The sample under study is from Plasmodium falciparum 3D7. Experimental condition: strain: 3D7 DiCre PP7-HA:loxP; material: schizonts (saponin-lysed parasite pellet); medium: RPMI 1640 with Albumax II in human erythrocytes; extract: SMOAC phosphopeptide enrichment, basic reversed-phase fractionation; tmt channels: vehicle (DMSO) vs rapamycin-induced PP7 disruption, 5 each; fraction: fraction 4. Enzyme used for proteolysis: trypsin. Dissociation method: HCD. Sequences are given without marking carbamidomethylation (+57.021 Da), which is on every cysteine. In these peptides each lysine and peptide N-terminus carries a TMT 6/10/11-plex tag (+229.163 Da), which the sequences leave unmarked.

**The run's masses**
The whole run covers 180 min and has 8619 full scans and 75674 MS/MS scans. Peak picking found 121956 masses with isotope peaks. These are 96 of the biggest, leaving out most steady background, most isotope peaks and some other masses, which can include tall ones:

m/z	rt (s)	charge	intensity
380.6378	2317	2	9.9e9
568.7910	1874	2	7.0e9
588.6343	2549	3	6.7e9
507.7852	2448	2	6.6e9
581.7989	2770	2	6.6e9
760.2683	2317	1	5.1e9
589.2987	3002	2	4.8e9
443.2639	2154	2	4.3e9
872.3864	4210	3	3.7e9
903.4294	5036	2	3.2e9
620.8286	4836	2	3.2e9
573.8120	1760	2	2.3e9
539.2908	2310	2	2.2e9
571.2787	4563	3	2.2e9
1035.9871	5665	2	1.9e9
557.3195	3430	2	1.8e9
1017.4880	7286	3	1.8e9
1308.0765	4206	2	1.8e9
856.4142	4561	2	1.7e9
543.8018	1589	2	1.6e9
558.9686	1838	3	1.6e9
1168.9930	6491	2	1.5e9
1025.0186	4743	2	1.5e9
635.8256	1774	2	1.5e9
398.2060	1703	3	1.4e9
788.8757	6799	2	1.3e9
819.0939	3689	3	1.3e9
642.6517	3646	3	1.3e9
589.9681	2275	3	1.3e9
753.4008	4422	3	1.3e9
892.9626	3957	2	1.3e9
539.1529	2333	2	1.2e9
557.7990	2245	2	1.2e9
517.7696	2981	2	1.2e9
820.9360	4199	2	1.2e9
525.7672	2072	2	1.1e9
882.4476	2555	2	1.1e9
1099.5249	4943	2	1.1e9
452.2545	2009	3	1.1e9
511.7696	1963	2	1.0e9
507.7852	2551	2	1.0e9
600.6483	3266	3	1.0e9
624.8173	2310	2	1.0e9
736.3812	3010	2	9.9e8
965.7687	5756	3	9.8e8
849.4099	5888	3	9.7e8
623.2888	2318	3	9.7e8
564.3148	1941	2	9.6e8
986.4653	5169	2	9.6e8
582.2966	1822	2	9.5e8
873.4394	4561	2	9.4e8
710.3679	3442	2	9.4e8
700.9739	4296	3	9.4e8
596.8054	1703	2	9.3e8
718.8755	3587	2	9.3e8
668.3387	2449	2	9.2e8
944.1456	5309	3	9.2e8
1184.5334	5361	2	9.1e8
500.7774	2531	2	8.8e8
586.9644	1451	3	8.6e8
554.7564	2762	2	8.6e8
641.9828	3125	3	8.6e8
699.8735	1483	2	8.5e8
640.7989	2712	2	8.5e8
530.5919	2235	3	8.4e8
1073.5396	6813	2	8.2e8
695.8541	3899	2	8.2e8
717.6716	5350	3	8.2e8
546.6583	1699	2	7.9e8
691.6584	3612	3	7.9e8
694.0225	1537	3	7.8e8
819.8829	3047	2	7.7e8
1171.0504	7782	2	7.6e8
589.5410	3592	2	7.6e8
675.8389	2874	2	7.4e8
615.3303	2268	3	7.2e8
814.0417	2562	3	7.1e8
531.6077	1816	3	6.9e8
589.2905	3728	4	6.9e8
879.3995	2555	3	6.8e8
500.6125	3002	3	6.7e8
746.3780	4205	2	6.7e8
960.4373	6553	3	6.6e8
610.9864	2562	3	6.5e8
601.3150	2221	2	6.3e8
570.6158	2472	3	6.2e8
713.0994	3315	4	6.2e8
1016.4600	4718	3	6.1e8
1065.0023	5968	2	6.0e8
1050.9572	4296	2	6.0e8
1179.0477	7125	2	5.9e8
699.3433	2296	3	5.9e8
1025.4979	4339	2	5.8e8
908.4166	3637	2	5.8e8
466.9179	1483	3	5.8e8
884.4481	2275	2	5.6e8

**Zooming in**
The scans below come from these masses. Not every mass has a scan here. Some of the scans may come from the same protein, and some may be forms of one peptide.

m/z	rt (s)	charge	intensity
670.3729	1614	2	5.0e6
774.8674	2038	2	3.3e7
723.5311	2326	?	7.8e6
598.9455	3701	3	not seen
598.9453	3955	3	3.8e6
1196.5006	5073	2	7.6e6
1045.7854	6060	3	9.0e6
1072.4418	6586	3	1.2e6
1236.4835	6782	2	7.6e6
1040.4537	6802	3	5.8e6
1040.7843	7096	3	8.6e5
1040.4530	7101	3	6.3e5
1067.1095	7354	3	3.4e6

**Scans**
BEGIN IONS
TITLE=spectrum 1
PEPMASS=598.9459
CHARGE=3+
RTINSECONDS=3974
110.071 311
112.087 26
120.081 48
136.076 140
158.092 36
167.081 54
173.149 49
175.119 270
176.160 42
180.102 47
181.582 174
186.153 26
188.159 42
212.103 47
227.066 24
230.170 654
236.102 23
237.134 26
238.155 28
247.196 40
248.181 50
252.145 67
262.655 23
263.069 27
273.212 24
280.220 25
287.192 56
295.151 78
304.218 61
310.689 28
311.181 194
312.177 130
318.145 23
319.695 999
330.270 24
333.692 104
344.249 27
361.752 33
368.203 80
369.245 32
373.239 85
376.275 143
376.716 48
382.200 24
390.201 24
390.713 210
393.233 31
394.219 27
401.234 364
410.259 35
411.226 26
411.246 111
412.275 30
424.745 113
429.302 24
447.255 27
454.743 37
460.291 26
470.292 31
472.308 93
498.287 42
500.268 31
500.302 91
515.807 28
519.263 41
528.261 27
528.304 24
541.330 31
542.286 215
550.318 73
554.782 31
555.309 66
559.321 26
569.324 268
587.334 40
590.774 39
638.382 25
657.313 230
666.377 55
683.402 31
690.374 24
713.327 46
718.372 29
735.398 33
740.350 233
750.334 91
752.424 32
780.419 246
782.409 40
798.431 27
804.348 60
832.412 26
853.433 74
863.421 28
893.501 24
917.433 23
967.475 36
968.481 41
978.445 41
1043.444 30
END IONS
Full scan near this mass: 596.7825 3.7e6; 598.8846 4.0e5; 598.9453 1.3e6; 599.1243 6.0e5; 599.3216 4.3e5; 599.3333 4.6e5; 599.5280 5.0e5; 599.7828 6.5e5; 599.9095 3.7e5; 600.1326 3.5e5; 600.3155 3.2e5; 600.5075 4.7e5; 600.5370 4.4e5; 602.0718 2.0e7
Assigned peaks: whole tag (230.170) | b2 (401.234) | immonium H (110.071) | y1 (175.119) | b4-H3PO4 (569.324) | b6-H3PO4 (780.419) | y6-CH4SO (740.350) | y5 (657.313) | y4 (542.286) | y2 (312.177) | y3 (411.246) | a3 (472.308) | b3 (500.302) | a2 (373.239) | y2-NH3 (295.151) | y7-CH4SO (853.433) | y6 (804.348) | b1 (287.192) | b5-H3PO4 (666.377) | y8-CH4SO isotope (968.481) | y8-CH4SO (967.475) | y1-NH3 (158.092) | y3-H2O (393.233) | y3-NH3 (394.219) | immonium R-NH3 (112.087) | b7-H3PO4 (893.501) | y7 (917.433)
Interpretation: GNVS(ph)PNIM(ox)DMVHR
Confidence: 0.99
Competing matches: none found
Source protein: AP2 domain transcription factor AP2-EXP (PF3D7_1466400, Q8IKH2)

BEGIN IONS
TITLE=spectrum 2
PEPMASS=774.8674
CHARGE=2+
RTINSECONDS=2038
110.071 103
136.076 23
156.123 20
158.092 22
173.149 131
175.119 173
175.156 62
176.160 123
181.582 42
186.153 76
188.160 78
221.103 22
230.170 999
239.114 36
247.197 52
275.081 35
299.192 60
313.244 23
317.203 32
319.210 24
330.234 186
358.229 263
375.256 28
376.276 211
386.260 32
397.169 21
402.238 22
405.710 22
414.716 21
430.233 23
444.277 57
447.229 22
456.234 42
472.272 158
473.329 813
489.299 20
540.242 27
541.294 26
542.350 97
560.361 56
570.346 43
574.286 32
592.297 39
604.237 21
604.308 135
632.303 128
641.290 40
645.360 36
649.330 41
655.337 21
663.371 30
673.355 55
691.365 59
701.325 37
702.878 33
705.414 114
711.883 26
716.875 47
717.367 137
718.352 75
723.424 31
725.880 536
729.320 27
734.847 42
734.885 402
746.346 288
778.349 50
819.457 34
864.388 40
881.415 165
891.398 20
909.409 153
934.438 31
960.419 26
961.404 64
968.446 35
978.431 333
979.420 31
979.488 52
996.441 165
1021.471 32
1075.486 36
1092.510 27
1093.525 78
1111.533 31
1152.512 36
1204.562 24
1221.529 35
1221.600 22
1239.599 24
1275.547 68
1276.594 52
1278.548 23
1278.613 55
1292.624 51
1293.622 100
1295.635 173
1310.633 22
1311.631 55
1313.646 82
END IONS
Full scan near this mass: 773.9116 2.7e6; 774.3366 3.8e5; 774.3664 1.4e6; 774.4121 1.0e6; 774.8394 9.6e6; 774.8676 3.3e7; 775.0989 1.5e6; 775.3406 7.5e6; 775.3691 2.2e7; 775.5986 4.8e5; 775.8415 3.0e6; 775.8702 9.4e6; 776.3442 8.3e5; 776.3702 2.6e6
Assigned peaks: whole tag (230.170) | y2 (473.329) | p-H3PO4++ (725.880) | b6-H3PO4 (978.431) | b4 (746.346) | b1 (358.229) | y1 (376.276) | a1 (330.234) | a5 (881.415) | b2 (472.272) | b5 (909.409) | a3 (604.308) | b3 (632.303) | y4-H3PO4 (705.414) | y3-H3PO4 (542.350) | y7-H3PO4 (1093.525) | a4 (718.352) | a2 (444.277) | y6-H3PO4 (979.488) | b7-H3PO4 (1075.486) | internal NC (275.081) | y5-H3PO4 (819.457) | b4-NH3 (729.320) | immonium Y (136.076) | b5-H2O (891.398)
Interpretation: QNCNYS(ph)PK
Confidence: 0.99
Competing matches: none found
Source protein: AP2 domain transcription factor AP2-EXP (PF3D7_1466400, Q8IKH2)

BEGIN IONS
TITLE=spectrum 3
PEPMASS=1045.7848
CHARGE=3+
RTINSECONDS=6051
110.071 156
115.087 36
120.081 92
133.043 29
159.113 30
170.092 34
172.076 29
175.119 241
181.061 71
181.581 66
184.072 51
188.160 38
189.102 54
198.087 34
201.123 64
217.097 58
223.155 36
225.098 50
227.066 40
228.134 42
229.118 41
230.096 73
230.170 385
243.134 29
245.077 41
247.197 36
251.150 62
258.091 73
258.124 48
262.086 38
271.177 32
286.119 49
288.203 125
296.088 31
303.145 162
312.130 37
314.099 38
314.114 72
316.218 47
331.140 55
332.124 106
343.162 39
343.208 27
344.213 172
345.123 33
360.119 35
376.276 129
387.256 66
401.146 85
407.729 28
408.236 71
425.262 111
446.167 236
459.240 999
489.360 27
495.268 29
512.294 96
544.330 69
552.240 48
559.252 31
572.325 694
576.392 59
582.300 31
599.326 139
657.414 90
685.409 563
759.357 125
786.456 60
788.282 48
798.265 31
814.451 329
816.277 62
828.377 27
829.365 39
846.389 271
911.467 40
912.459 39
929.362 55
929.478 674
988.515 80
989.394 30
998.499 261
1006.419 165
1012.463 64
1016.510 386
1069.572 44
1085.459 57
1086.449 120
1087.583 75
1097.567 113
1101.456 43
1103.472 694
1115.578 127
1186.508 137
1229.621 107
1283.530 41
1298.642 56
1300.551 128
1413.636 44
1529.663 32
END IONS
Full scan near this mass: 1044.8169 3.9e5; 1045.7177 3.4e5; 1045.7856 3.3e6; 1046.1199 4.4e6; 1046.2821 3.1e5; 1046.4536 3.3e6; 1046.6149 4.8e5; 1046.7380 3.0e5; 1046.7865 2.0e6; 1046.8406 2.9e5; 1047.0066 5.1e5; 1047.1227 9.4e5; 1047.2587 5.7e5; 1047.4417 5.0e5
Assigned peaks: b2 (459.240) | b3 (572.325) | y9 (1103.472) | b6 (929.478) | b4 (685.409) | b7 (1016.510) | whole tag (230.170) | b5 (814.451) | y7 (846.389) | b7-H2O (998.499) | y1 (175.119) | b1 (344.213) | y8 (1006.419) | immonium H (110.071) | y5 (599.326) | y10-CH4SO (1186.508) | y11-CH4SO (1300.551) | b8 (1115.578) | y6 (759.357) | y2 (288.203) | y9-NH3 (1086.449) | b8-H2O (1097.567) | y3 (425.262) | b9 (1229.621) | y4 (512.294) | immonium F (120.081) | a4 (657.414) | a7 (988.515) | a8 (1087.583) | internal PC-CO (230.096) | internal PC (258.091) | y3-NH3 (408.236) | a3 (544.330) | internal DL-CO (201.123) | internal HL (251.150) | a5 (786.456) | y9-H2O (1085.459) | b10-H3PO4 (1298.642) | internal SH (225.098) | y9++ (552.240) | a1 (316.218) | y12-CH4SO (1413.636) | internal LN (228.134) | internal DL (229.118) | internal ED (245.077) | internal ED-H2O (227.066) | b6-H2O (911.467) | internal DLN (343.162) | b6-NH3 (912.459) | y7-NH3 (829.365) | internal NM(ox) (262.086) | internal SSH (312.130) | internal HL-CO (223.155) | internal PCS (345.123) | y2-NH3 (271.177) | y5-NH3 (582.300) | y8-NH3 (989.394) | y4-NH3 (495.268) | immonium C(cam) (133.043) | internal LE (243.134) | y7-H2O (828.377)
Interpretation: NDLLEDSVNS(ph)FDLNM(ox)PCSCSSHLR
Confidence: 0.99
Competing matches: none found
Source protein: AP2 domain transcription factor AP2-EXP (PF3D7_1466400, Q8IKH2)

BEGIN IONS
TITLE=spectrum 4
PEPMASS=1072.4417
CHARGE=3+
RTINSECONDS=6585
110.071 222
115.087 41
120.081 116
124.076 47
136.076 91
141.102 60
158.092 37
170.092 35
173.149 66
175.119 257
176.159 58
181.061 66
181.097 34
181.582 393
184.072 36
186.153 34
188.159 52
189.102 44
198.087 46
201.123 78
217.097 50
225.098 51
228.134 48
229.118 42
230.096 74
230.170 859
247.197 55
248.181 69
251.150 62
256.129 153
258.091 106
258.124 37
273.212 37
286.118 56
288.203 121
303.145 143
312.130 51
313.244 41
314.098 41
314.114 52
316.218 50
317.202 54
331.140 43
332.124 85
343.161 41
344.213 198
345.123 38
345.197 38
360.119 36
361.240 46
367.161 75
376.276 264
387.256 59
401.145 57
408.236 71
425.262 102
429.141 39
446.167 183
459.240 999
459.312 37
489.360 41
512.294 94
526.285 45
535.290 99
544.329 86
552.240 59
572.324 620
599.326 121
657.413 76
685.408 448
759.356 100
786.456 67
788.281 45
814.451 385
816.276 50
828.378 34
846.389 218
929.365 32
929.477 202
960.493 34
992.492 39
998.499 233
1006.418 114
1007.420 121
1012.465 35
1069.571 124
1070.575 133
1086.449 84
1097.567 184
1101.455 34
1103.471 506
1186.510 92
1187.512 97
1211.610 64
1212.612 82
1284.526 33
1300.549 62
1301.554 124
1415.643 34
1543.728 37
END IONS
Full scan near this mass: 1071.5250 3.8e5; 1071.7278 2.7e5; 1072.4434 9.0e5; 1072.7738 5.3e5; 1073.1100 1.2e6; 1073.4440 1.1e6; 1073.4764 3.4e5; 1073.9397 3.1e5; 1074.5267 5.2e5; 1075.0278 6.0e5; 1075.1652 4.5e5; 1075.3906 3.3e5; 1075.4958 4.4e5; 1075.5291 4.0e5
Compared with scan 3, the neutral mass is about 79.97 Da heavier. Recurring here: that scan's y3, y4, y5, y6, y7, y8, y9 and y9++.
Assigned peaks: b2 (459.240) | whole tag (230.170) | b3 (572.324) | y9 (1103.471) | b4 (685.408) | b5 (814.451) | y1 (175.119) | b7-H3PO4 (998.499) | immonium H (110.071) | y7 (846.389) | b6 (929.477) | b1 (344.213) | b8-H3PO4 (1097.567) | y8 isotope (1007.420) | y2 (288.203) | y5 (599.326) | immonium F (120.081) | y8 (1006.418) | internal PC (258.091) | y3 (425.262) | y6 (759.356) | y10-CH4SO isotope (1187.512) | y4 (512.294) | y10-CH4SO (1186.510) | a3 (544.329) | y9-NH3 (1086.449) | b9-H3PO4 isotope (1212.612) | internal DL-CO (201.123) | a4 (657.413) | internal PC-CO (230.096) | y3-NH3 (408.236) | a5 (786.456) | b9-H3PO4 (1211.610) | internal HL (251.150) | y11-CH4SO (1300.549) | y9++ (552.240) | internal SSH (312.130) | internal SH (225.098) | a1 (316.218) | internal LN (228.134) | internal DL (229.118) | internal DLN (343.161) | internal PCS (345.123) | y1-NH3 (158.092) | y7-H2O (828.378)
Interpretation: NDLLEDS(ph)VNS(ph)FDLNM(ox)PCSCSSHLR
Confidence: 0.99
Competing matches: none found
Source protein: AP2 domain transcription factor AP2-EXP (PF3D7_1466400, Q8IKH2)

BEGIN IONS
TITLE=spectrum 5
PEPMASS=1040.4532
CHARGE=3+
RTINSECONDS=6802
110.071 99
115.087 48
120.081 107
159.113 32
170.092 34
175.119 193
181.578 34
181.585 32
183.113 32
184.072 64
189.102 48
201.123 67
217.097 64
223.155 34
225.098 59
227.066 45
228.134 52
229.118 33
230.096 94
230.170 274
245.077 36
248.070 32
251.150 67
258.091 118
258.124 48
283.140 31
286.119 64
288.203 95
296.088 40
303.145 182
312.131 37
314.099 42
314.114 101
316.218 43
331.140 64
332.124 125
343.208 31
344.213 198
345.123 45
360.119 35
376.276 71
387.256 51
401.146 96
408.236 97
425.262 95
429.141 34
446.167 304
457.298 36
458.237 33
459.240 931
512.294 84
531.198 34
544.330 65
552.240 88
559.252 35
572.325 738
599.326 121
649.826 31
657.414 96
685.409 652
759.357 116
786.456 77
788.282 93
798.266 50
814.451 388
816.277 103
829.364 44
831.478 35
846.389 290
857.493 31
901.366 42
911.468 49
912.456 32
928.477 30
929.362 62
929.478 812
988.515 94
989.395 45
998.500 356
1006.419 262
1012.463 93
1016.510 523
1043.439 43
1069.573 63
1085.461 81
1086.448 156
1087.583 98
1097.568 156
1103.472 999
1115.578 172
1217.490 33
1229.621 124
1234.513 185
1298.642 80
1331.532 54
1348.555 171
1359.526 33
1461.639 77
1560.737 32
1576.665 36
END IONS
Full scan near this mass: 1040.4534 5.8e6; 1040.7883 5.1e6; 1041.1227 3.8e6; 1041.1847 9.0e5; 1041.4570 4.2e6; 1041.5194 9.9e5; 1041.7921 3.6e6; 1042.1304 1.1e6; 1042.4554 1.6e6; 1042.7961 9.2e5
Against scan 3, this peptide measures about 15.99 Da lighter. Shared peaks include scan 3's y3, y4, y5, y6, y7, y8, y9 and y9++.
Assigned peaks: y9 (1103.472) | b2 (459.240) | b6 (929.478) | b3 (572.325) | b4 (685.409) | b7 (1016.510) | b5 (814.451) | b7-H2O (998.500) | y7 (846.389) | whole tag (230.170) | y8 (1006.419) | b1 (344.213) | y1 (175.119) | y10 (1234.513) | b8 (1115.578) | y11 (1348.555) | y9-NH3 (1086.448) | b8-H2O (1097.568) | b9 (1229.621) | y5 (599.326) | internal PC (258.091) | y6 (759.357) | immonium F (120.081) | immonium H (110.071) | a8 (1087.583) | y3-NH3 (408.236) | a4 (657.414) | y3 (425.262) | y2 (288.203) | a7 (988.515) | internal PC-CO (230.096) | y9++ (552.240) | y4 (512.294) | y9-H2O (1085.461) | b10-H3PO4 (1298.642) | y12 (1461.639) | a5 (786.456) | internal DL-CO (201.123) | internal HL (251.150) | a3 (544.330) | internal SH (225.098) | y11-NH3 (1331.532) | internal LN (228.134) | b6-H2O (911.468) | internal ED-H2O (227.066) | y8-NH3 (989.395) | internal PCS (345.123) | y7-NH3 (829.364) | a1 (316.218) | internal SSH (312.131) | internal ED (245.077) | y13 (1576.665) | internal HL-CO (223.155) | internal DL (229.118) | y10-NH3 (1217.490) | b12-H3PO4 (1560.737) | internal CS (248.070) | b6-NH3 (912.456)
Interpretation: NDLLEDSVNS(ph)FDLNMPCSCSSHLR
Confidence: 0.99
Competing matches: none found
Source protein: AP2 domain transcription factor AP2-EXP (PF3D7_1466400, Q8IKH2)

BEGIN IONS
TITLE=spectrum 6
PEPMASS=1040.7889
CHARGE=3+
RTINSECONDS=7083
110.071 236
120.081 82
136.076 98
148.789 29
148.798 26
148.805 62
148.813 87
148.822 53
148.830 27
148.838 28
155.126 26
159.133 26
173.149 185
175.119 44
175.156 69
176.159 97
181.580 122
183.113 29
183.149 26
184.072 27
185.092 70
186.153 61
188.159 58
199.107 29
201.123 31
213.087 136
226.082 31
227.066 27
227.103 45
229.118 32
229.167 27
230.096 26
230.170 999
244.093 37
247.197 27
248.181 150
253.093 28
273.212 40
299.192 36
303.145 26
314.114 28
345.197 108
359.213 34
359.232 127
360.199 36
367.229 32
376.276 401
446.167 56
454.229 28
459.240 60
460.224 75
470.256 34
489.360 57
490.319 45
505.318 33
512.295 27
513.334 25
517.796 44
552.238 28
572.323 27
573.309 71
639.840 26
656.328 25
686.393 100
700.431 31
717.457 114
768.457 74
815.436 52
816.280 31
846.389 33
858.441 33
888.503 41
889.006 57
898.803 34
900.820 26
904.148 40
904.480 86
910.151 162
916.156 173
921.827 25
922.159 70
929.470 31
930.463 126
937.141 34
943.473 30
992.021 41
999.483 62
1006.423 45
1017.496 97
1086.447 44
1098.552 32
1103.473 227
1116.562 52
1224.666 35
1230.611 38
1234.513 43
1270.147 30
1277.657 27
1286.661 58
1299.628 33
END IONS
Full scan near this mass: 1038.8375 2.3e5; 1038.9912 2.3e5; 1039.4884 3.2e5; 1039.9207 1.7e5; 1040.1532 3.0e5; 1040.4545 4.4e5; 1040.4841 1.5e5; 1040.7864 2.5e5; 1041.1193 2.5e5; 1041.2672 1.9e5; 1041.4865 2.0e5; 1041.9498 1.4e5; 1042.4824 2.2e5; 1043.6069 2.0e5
Against scan 5, the neutral mass is about 1.01 Da heavier. The peaks in common include that scan's y1, y4, y7, y8, y9, y9++ and y10.
Assigned peaks: whole tag (230.170) | immonium H (110.071) | y9 (1103.473) | b6 (930.463) | b1 (345.197) | b4 (686.393) | immonium F (120.081) | b2 (460.224) | b3 (573.309) | b7-H3PO4 (999.483) | b5 (815.436) | y8 (1006.423) | y9-NH3 (1086.447) | y1 (175.119) | y10 (1234.513) | y7 (846.389) | b10-H3PO4 (1299.628) | b8-H3PO4 (1098.552) | y9++ (552.238) | y4 (512.295)
Interpretation: N(deam)DLLEDS(ph)VNSFDLNMPCSCSSHLR
Confidence: 0.90
Competing matches: none found
Source protein: AP2 domain transcription factor AP2-EXP (PF3D7_1466400, Q8IKH2)

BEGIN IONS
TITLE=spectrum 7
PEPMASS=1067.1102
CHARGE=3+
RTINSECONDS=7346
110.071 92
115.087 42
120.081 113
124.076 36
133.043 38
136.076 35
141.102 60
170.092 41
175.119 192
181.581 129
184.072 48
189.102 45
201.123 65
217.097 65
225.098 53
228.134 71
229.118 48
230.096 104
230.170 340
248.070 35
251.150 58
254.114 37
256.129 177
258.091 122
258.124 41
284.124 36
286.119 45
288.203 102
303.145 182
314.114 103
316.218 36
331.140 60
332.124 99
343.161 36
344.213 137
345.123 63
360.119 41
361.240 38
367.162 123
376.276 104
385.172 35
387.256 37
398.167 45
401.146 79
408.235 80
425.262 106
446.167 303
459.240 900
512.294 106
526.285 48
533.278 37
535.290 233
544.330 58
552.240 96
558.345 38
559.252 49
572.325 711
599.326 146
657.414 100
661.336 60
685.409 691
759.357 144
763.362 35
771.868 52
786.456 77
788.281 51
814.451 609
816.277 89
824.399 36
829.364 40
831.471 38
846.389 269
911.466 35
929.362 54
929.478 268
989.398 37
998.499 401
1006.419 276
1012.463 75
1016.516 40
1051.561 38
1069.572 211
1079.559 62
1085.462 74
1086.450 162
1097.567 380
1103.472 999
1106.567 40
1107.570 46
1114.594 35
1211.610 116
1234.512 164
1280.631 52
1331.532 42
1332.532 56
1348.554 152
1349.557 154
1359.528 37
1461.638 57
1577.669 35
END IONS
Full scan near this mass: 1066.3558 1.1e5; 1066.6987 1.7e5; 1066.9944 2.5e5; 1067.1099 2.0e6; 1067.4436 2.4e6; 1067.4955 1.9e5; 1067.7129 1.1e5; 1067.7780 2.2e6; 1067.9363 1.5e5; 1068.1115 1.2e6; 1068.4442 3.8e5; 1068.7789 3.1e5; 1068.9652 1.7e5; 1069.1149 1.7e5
Relative to scan 5, the neutral mass is about 79.97 Da heavier. Shared peaks include scan 5's y6, y7, y8, y9, y9++, y10, y11 and y12.
Assigned peaks: y9 (1103.472) | b2 (459.240) | b3 (572.325) | b4 (685.409) | b5 (814.451) | b7-H3PO4 (998.499) | b8-H3PO4 (1097.567) | whole tag (230.170) | y8 (1006.419) | y7 (846.389) | b6 (929.478) | y1 (175.119) | y10 (1234.512) | y9-NH3 (1086.450) | y11 isotope (1349.557) | y11 (1348.554) | y5 (599.326) | y6 (759.357) | b1 (344.213) | internal PC (258.091) | b9-H3PO4 (1211.610) | immonium F (120.081) | y3 (425.262) | y4 (512.294) | internal PC-CO (230.096) | y2 (288.203) | a4 (657.414) | y9++ (552.240) | immonium H (110.071) | y3-NH3 (408.235) | a5 (786.456) | y9-H2O (1085.462) | internal LN (228.134) | internal DL-CO (201.123) | internal PCS (345.123) | a3 (544.330) | internal HL (251.150) | y12 (1461.638) | y11-NH3 isotope (1332.532) | internal SH (225.098) | internal DL (229.118) | y11-NH3 (1331.532) | y7-NH3 (829.364) | immonium C(cam) (133.043) | y8-NH3 (989.398) | internal DLN (343.161) | a1 (316.218) | b6-H2O (911.466) | internal CS (248.070)
Interpretation: NDLLEDS(ph)VNS(ph)FDLNMPCSCSSHLR
Confidence: 0.99
Competing matches: none found
Source protein: AP2 domain transcription factor AP2-EXP (PF3D7_1466400, Q8IKH2)

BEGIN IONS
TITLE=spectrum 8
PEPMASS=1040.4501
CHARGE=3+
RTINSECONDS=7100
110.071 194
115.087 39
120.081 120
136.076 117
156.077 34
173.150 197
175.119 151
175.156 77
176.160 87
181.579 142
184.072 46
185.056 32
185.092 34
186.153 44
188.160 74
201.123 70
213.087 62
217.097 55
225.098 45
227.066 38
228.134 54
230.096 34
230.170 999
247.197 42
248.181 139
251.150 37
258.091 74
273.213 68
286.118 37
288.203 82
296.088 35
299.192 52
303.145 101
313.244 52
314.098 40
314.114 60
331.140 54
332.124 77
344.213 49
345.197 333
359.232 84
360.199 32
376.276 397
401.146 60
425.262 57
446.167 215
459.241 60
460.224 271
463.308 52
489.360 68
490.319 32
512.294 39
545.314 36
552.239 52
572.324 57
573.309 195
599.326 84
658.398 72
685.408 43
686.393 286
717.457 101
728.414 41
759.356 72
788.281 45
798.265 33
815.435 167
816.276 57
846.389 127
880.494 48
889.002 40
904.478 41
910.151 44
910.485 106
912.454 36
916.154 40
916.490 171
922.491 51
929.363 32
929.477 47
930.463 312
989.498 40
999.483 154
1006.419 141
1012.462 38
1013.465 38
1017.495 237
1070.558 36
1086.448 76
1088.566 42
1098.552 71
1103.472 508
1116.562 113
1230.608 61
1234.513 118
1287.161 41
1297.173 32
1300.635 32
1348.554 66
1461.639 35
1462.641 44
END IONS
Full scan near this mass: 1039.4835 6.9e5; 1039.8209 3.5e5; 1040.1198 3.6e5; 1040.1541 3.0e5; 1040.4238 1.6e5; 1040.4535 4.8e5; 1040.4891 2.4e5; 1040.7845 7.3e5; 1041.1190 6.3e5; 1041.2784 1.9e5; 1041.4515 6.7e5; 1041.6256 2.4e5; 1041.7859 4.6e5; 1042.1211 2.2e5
The same precursor as scan 5, but 5 min later. Shared peaks include scan 5's y6, y7, y8, y9, y9++, y10, y11 and y12.
Assigned peaks: whole tag (230.170) | y9 (1103.472) | immonium H (110.071) | b7-NH3 (999.483) | y1 (175.119) | y8 (1006.419) | y7 (846.389) | immonium F (120.081) | y10 (1234.513) | y5 (599.326) | y2 (288.203) | y9-NH3 (1086.448) | y6 (759.356) | b8-NH3 (1098.552) | y11 (1348.554) | b2 (459.241) | y3 (425.262) | b3 (572.324) | y9++ (552.239) | b1 (344.213) | b6 (929.477) | y12 isotope (1462.641) | b4 (685.408) | y4 (512.294) | b6-NH3 (912.454) | y12 (1461.639)
Interpretation: NDLLEDSVNS(ph)FDLNMPCSCSSHLR
Confidence: 0.90
Competing matches: NDLLEDS(ph)VNSFDLNMPCSCSSHLR (0.10)
The doubt is over which residue is modified.
Source protein: AP2 domain transcription factor AP2-EXP (PF3D7_1466400, Q8IKH2)

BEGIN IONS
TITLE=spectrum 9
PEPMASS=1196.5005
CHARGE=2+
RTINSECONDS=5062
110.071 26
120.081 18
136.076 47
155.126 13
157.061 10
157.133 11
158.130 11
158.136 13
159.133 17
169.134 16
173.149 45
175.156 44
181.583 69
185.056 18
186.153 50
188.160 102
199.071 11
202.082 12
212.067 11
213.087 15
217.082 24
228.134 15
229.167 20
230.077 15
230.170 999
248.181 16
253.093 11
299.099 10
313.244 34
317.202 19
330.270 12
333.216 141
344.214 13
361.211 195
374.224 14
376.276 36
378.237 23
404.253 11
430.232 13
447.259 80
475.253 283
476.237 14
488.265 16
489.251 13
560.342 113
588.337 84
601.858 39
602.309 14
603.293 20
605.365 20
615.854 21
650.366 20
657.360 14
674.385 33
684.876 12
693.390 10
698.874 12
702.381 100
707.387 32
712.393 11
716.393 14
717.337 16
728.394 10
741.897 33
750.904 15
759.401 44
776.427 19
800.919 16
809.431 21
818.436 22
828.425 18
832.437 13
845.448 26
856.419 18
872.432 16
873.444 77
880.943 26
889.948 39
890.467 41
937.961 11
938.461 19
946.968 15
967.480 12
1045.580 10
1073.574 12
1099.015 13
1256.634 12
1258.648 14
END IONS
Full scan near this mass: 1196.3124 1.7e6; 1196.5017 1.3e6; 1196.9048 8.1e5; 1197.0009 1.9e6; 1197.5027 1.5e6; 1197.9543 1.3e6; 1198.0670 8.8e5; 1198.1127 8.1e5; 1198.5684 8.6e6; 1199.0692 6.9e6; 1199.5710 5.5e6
Assigned peaks: whole tag (230.170) | b2 (475.253) | b1 (361.211) | a1 (333.216) | a3 (560.342) | b4 (702.381) | b3 (588.337) | a2 (447.259) | b6 (873.444) | immonium Y (136.076) | b5 (759.401) | b12-H3PO4++ (889.948) | a4 (674.385) | b9-H3PO4++ (707.387) | a6 (845.448) | y2-H2O (217.082) | b8-H3PO4++ (650.366) | b6-NH3 (856.419) | b10-H3PO4++ (750.904) | b13-H3PO4++ (946.968) | b11-H3PO4++ (832.437)
Interpretation: MNLNGNKS(ph)NSYDNS(ph)ES
Confidence: 0.50
Competing matches: MNLNGNKS(ph)NSYDNSES(ph) (0.40); MNLNGNKSNS(ph)YDNS(ph)ES (0.05)
The doubt is over which residue is modified.
Source protein: AP2 domain transcription factor AP2-EXP (PF3D7_1466400, Q8IKH2)

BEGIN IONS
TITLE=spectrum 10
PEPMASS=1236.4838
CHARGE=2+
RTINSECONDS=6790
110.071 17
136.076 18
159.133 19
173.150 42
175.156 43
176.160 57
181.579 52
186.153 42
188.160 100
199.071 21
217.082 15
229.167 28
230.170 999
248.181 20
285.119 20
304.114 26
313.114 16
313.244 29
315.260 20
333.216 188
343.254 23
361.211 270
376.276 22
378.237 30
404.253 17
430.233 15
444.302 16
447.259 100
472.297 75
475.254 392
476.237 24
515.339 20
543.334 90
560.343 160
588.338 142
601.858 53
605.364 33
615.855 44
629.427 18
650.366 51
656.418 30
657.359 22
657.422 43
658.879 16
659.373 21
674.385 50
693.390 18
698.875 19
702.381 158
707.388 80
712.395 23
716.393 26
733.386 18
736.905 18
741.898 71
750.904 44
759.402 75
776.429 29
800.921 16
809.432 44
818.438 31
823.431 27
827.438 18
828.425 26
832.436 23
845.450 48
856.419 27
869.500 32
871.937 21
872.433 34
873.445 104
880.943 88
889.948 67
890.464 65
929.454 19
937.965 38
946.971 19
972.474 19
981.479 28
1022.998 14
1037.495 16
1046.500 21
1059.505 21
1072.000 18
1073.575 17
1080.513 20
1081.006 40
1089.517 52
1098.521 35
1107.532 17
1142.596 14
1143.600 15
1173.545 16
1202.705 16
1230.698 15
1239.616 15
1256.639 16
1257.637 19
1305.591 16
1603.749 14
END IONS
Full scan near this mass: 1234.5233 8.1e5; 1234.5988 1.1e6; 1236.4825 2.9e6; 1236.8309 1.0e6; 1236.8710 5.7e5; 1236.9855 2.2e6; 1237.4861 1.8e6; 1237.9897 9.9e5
Assigned peaks: whole tag (230.170) | b2 (475.254) | b1 (361.211) | a1 (333.216) | a3 (560.343) | b4 (702.381) | b3 (588.338) | b6 (873.445) | a2 (447.259) | b9-H3PO4++ (707.388) | b5 (759.402) | b12-H3PO4++ (889.948) | b8-H3PO4++ (650.366) | a4 (674.385) | a6 (845.450) | b10-H3PO4++ (750.904) | b6-NH3 (856.419) | b11-H3PO4++ (832.436) | b13-H3PO4++ (946.971) | immonium Y (136.076) | a7 (1202.705) | y2-H3PO4 (217.082) | b7 (1230.698)
Interpretation: MNLNGNKS(ph)NSYDNS(ph)ES(ph)
Confidence: 0.75
Competing matches: MNLNGNKSNS(ph)YDNS(ph)ES(ph) (0.20)
The doubt is over which residue is modified.
Source protein: AP2 domain transcription factor AP2-EXP (PF3D7_1466400, Q8IKH2)

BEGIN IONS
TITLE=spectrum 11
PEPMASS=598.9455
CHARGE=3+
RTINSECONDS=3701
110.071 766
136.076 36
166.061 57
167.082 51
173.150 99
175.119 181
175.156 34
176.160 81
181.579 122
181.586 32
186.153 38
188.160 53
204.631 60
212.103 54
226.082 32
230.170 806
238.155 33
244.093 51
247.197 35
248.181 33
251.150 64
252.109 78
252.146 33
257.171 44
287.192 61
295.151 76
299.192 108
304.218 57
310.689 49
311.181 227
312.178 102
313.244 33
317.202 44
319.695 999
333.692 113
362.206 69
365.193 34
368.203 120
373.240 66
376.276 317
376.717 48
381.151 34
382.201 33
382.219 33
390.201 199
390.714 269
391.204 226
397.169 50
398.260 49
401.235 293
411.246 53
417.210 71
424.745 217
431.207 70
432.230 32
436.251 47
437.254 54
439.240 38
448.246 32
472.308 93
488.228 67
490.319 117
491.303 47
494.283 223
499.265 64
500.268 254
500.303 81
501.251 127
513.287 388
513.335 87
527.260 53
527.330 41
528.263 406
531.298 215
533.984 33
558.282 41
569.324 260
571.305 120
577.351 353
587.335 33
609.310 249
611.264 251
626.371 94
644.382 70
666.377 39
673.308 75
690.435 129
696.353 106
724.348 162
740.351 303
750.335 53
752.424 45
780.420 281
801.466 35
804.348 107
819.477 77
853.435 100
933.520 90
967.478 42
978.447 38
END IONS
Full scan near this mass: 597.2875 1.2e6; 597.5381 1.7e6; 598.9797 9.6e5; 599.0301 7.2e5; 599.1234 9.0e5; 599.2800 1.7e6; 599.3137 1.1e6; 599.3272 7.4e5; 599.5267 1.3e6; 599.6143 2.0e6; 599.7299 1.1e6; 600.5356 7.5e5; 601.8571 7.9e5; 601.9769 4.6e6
The same precursor as scan 1, but 5 min earlier. A modification may sit on another residue here, which would move the fragments between the two sites. Recurring here: that scan's b1, b2, b3, y1, y2, y3 and y6.
Assigned peaks: whole tag (230.170) | immonium H (110.071) | y6-CH4SO (740.351) | b2 (401.235) | b6-H3PO4 (780.420) | b4-H3PO4 (569.324) | y5-CH4SO (609.310) | y4-CH4SO (494.283) | y1 (175.119) | y6 (804.348) | y2 (312.178) | y7-CH4SO (853.435) | a3 (472.308) | b3 (500.303) | y2-NH3 (295.151) | y5 (673.308) | a2 (373.240) | b1 (287.192) | y3 (411.246) | y8-CH4SO (967.478) | y4 (558.282) | b5-H3PO4 (666.377)
Interpretation: GNVS(ph)PNIMDM(ox)VHR
Confidence: 0.99
Competing matches: none found
Source protein: AP2 domain transcription factor AP2-EXP (PF3D7_1466400, Q8IKH2)

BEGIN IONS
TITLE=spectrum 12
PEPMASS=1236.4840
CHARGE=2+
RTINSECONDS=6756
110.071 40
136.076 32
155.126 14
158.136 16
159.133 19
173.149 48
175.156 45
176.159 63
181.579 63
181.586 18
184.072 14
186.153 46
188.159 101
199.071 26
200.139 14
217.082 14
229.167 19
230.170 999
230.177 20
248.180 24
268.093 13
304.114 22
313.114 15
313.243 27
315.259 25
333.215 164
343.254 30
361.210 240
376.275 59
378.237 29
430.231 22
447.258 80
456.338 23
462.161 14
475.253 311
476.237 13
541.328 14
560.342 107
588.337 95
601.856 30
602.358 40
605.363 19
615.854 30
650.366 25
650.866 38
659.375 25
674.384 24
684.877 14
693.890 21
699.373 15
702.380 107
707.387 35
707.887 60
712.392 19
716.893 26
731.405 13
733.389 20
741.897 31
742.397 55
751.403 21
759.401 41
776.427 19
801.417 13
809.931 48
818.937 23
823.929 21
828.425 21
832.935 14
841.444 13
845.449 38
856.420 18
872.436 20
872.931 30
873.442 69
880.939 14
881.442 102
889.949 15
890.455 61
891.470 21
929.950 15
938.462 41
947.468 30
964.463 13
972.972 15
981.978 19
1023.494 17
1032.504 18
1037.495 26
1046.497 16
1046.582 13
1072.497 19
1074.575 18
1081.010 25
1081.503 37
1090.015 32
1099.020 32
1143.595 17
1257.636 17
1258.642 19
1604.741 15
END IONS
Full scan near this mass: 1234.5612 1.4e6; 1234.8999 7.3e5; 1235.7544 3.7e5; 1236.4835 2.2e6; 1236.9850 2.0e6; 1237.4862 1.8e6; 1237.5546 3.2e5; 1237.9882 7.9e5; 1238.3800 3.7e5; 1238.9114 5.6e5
Assigned peaks: whole tag (230.170) | b2 (475.253) | b1 (361.210) | a1 (333.215) | b4 (702.380) | a3 (560.342) | b3 (588.337) | a2 (447.258) | b6 (873.442) | b9-H3PO4++ isotope (707.887) | b5 (759.401) | b8-H3PO4++ isotope (650.866) | a6 (845.449) | b9-H3PO4++ (707.387) | immonium Y (136.076) | b8-H3PO4++ (650.366) | a4 (674.384) | y3-H3PO4 (304.114) | b6-NH3 (856.420) | y2-H2O (217.082) | a5 (731.405)
Interpretation: MNLNGNKS(ph)NS(ph)YDNS(ph)ES
Confidence: 0.25
Competing matches: MNLNGNKS(ph)NS(ph)YDNSES(ph) (0.20); MNLNGNKS(ph)NSYDNS(ph)ES(ph) (0.20); MNLNGNKS(ph)NSY(ph)DNS(ph)ES (0.15)
The doubt is over which residue is modified.
Source protein: AP2 domain transcription factor AP2-EXP (PF3D7_1466400, Q8IKH2), if the peptide is right

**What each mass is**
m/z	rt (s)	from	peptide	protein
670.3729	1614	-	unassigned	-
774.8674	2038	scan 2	QNCNYS(ph)PK	AP2 domain transcription factor AP2-EXP (Q8IKH2)
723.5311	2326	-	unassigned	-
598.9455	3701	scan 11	GNVS(ph)PNIMDM(ox)VHR	AP2 domain transcription factor AP2-EXP (Q8IKH2)
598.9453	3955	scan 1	GNVS(ph)PNIM(ox)DMVHR	AP2 domain transcription factor AP2-EXP (Q8IKH2)
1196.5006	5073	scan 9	MNLNGNKS(ph)NSYDNS(ph)ES (site uncertain)	AP2 domain transcription factor AP2-EXP (Q8IKH2)
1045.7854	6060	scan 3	NDLLEDSVNS(ph)FDLNM(ox)PCSCSSHLR	AP2 domain transcription factor AP2-EXP (Q8IKH2)
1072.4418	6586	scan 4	NDLLEDS(ph)VNS(ph)FDLNM(ox)PCSCSSHLR	AP2 domain transcription factor AP2-EXP (Q8IKH2)
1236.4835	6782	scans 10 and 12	MNLNGNKS(ph)NSYDNS(ph)ES(ph) (site uncertain)	AP2 domain transcription factor AP2-EXP (Q8IKH2)
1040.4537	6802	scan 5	NDLLEDSVNS(ph)FDLNMPCSCSSHLR	AP2 domain transcription factor AP2-EXP (Q8IKH2)
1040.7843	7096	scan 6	N(deam)DLLEDS(ph)VNSFDLNMPCSCSSHLR	AP2 domain transcription factor AP2-EXP (Q8IKH2)
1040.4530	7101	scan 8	NDLLEDSVNS(ph)FDLNMPCSCSSHLR (site uncertain)	AP2 domain transcription factor AP2-EXP (Q8IKH2)
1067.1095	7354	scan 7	NDLLEDS(ph)VNS(ph)FDLNMPCSCSSHLR	AP2 domain transcription factor AP2-EXP (Q8IKH2)

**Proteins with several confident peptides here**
- Scans 1, 2, 3, 4, 5, 6, 7, 8, 9, 10 and 11: 4 peptides of AP2 domain transcription factor AP2-EXP (PF3D7_1466400, Q8IKH2). These scans cover residues 465-477, 562-585, 720-727 and 798-813 of its 813 residues. Scan 12 may belong here too.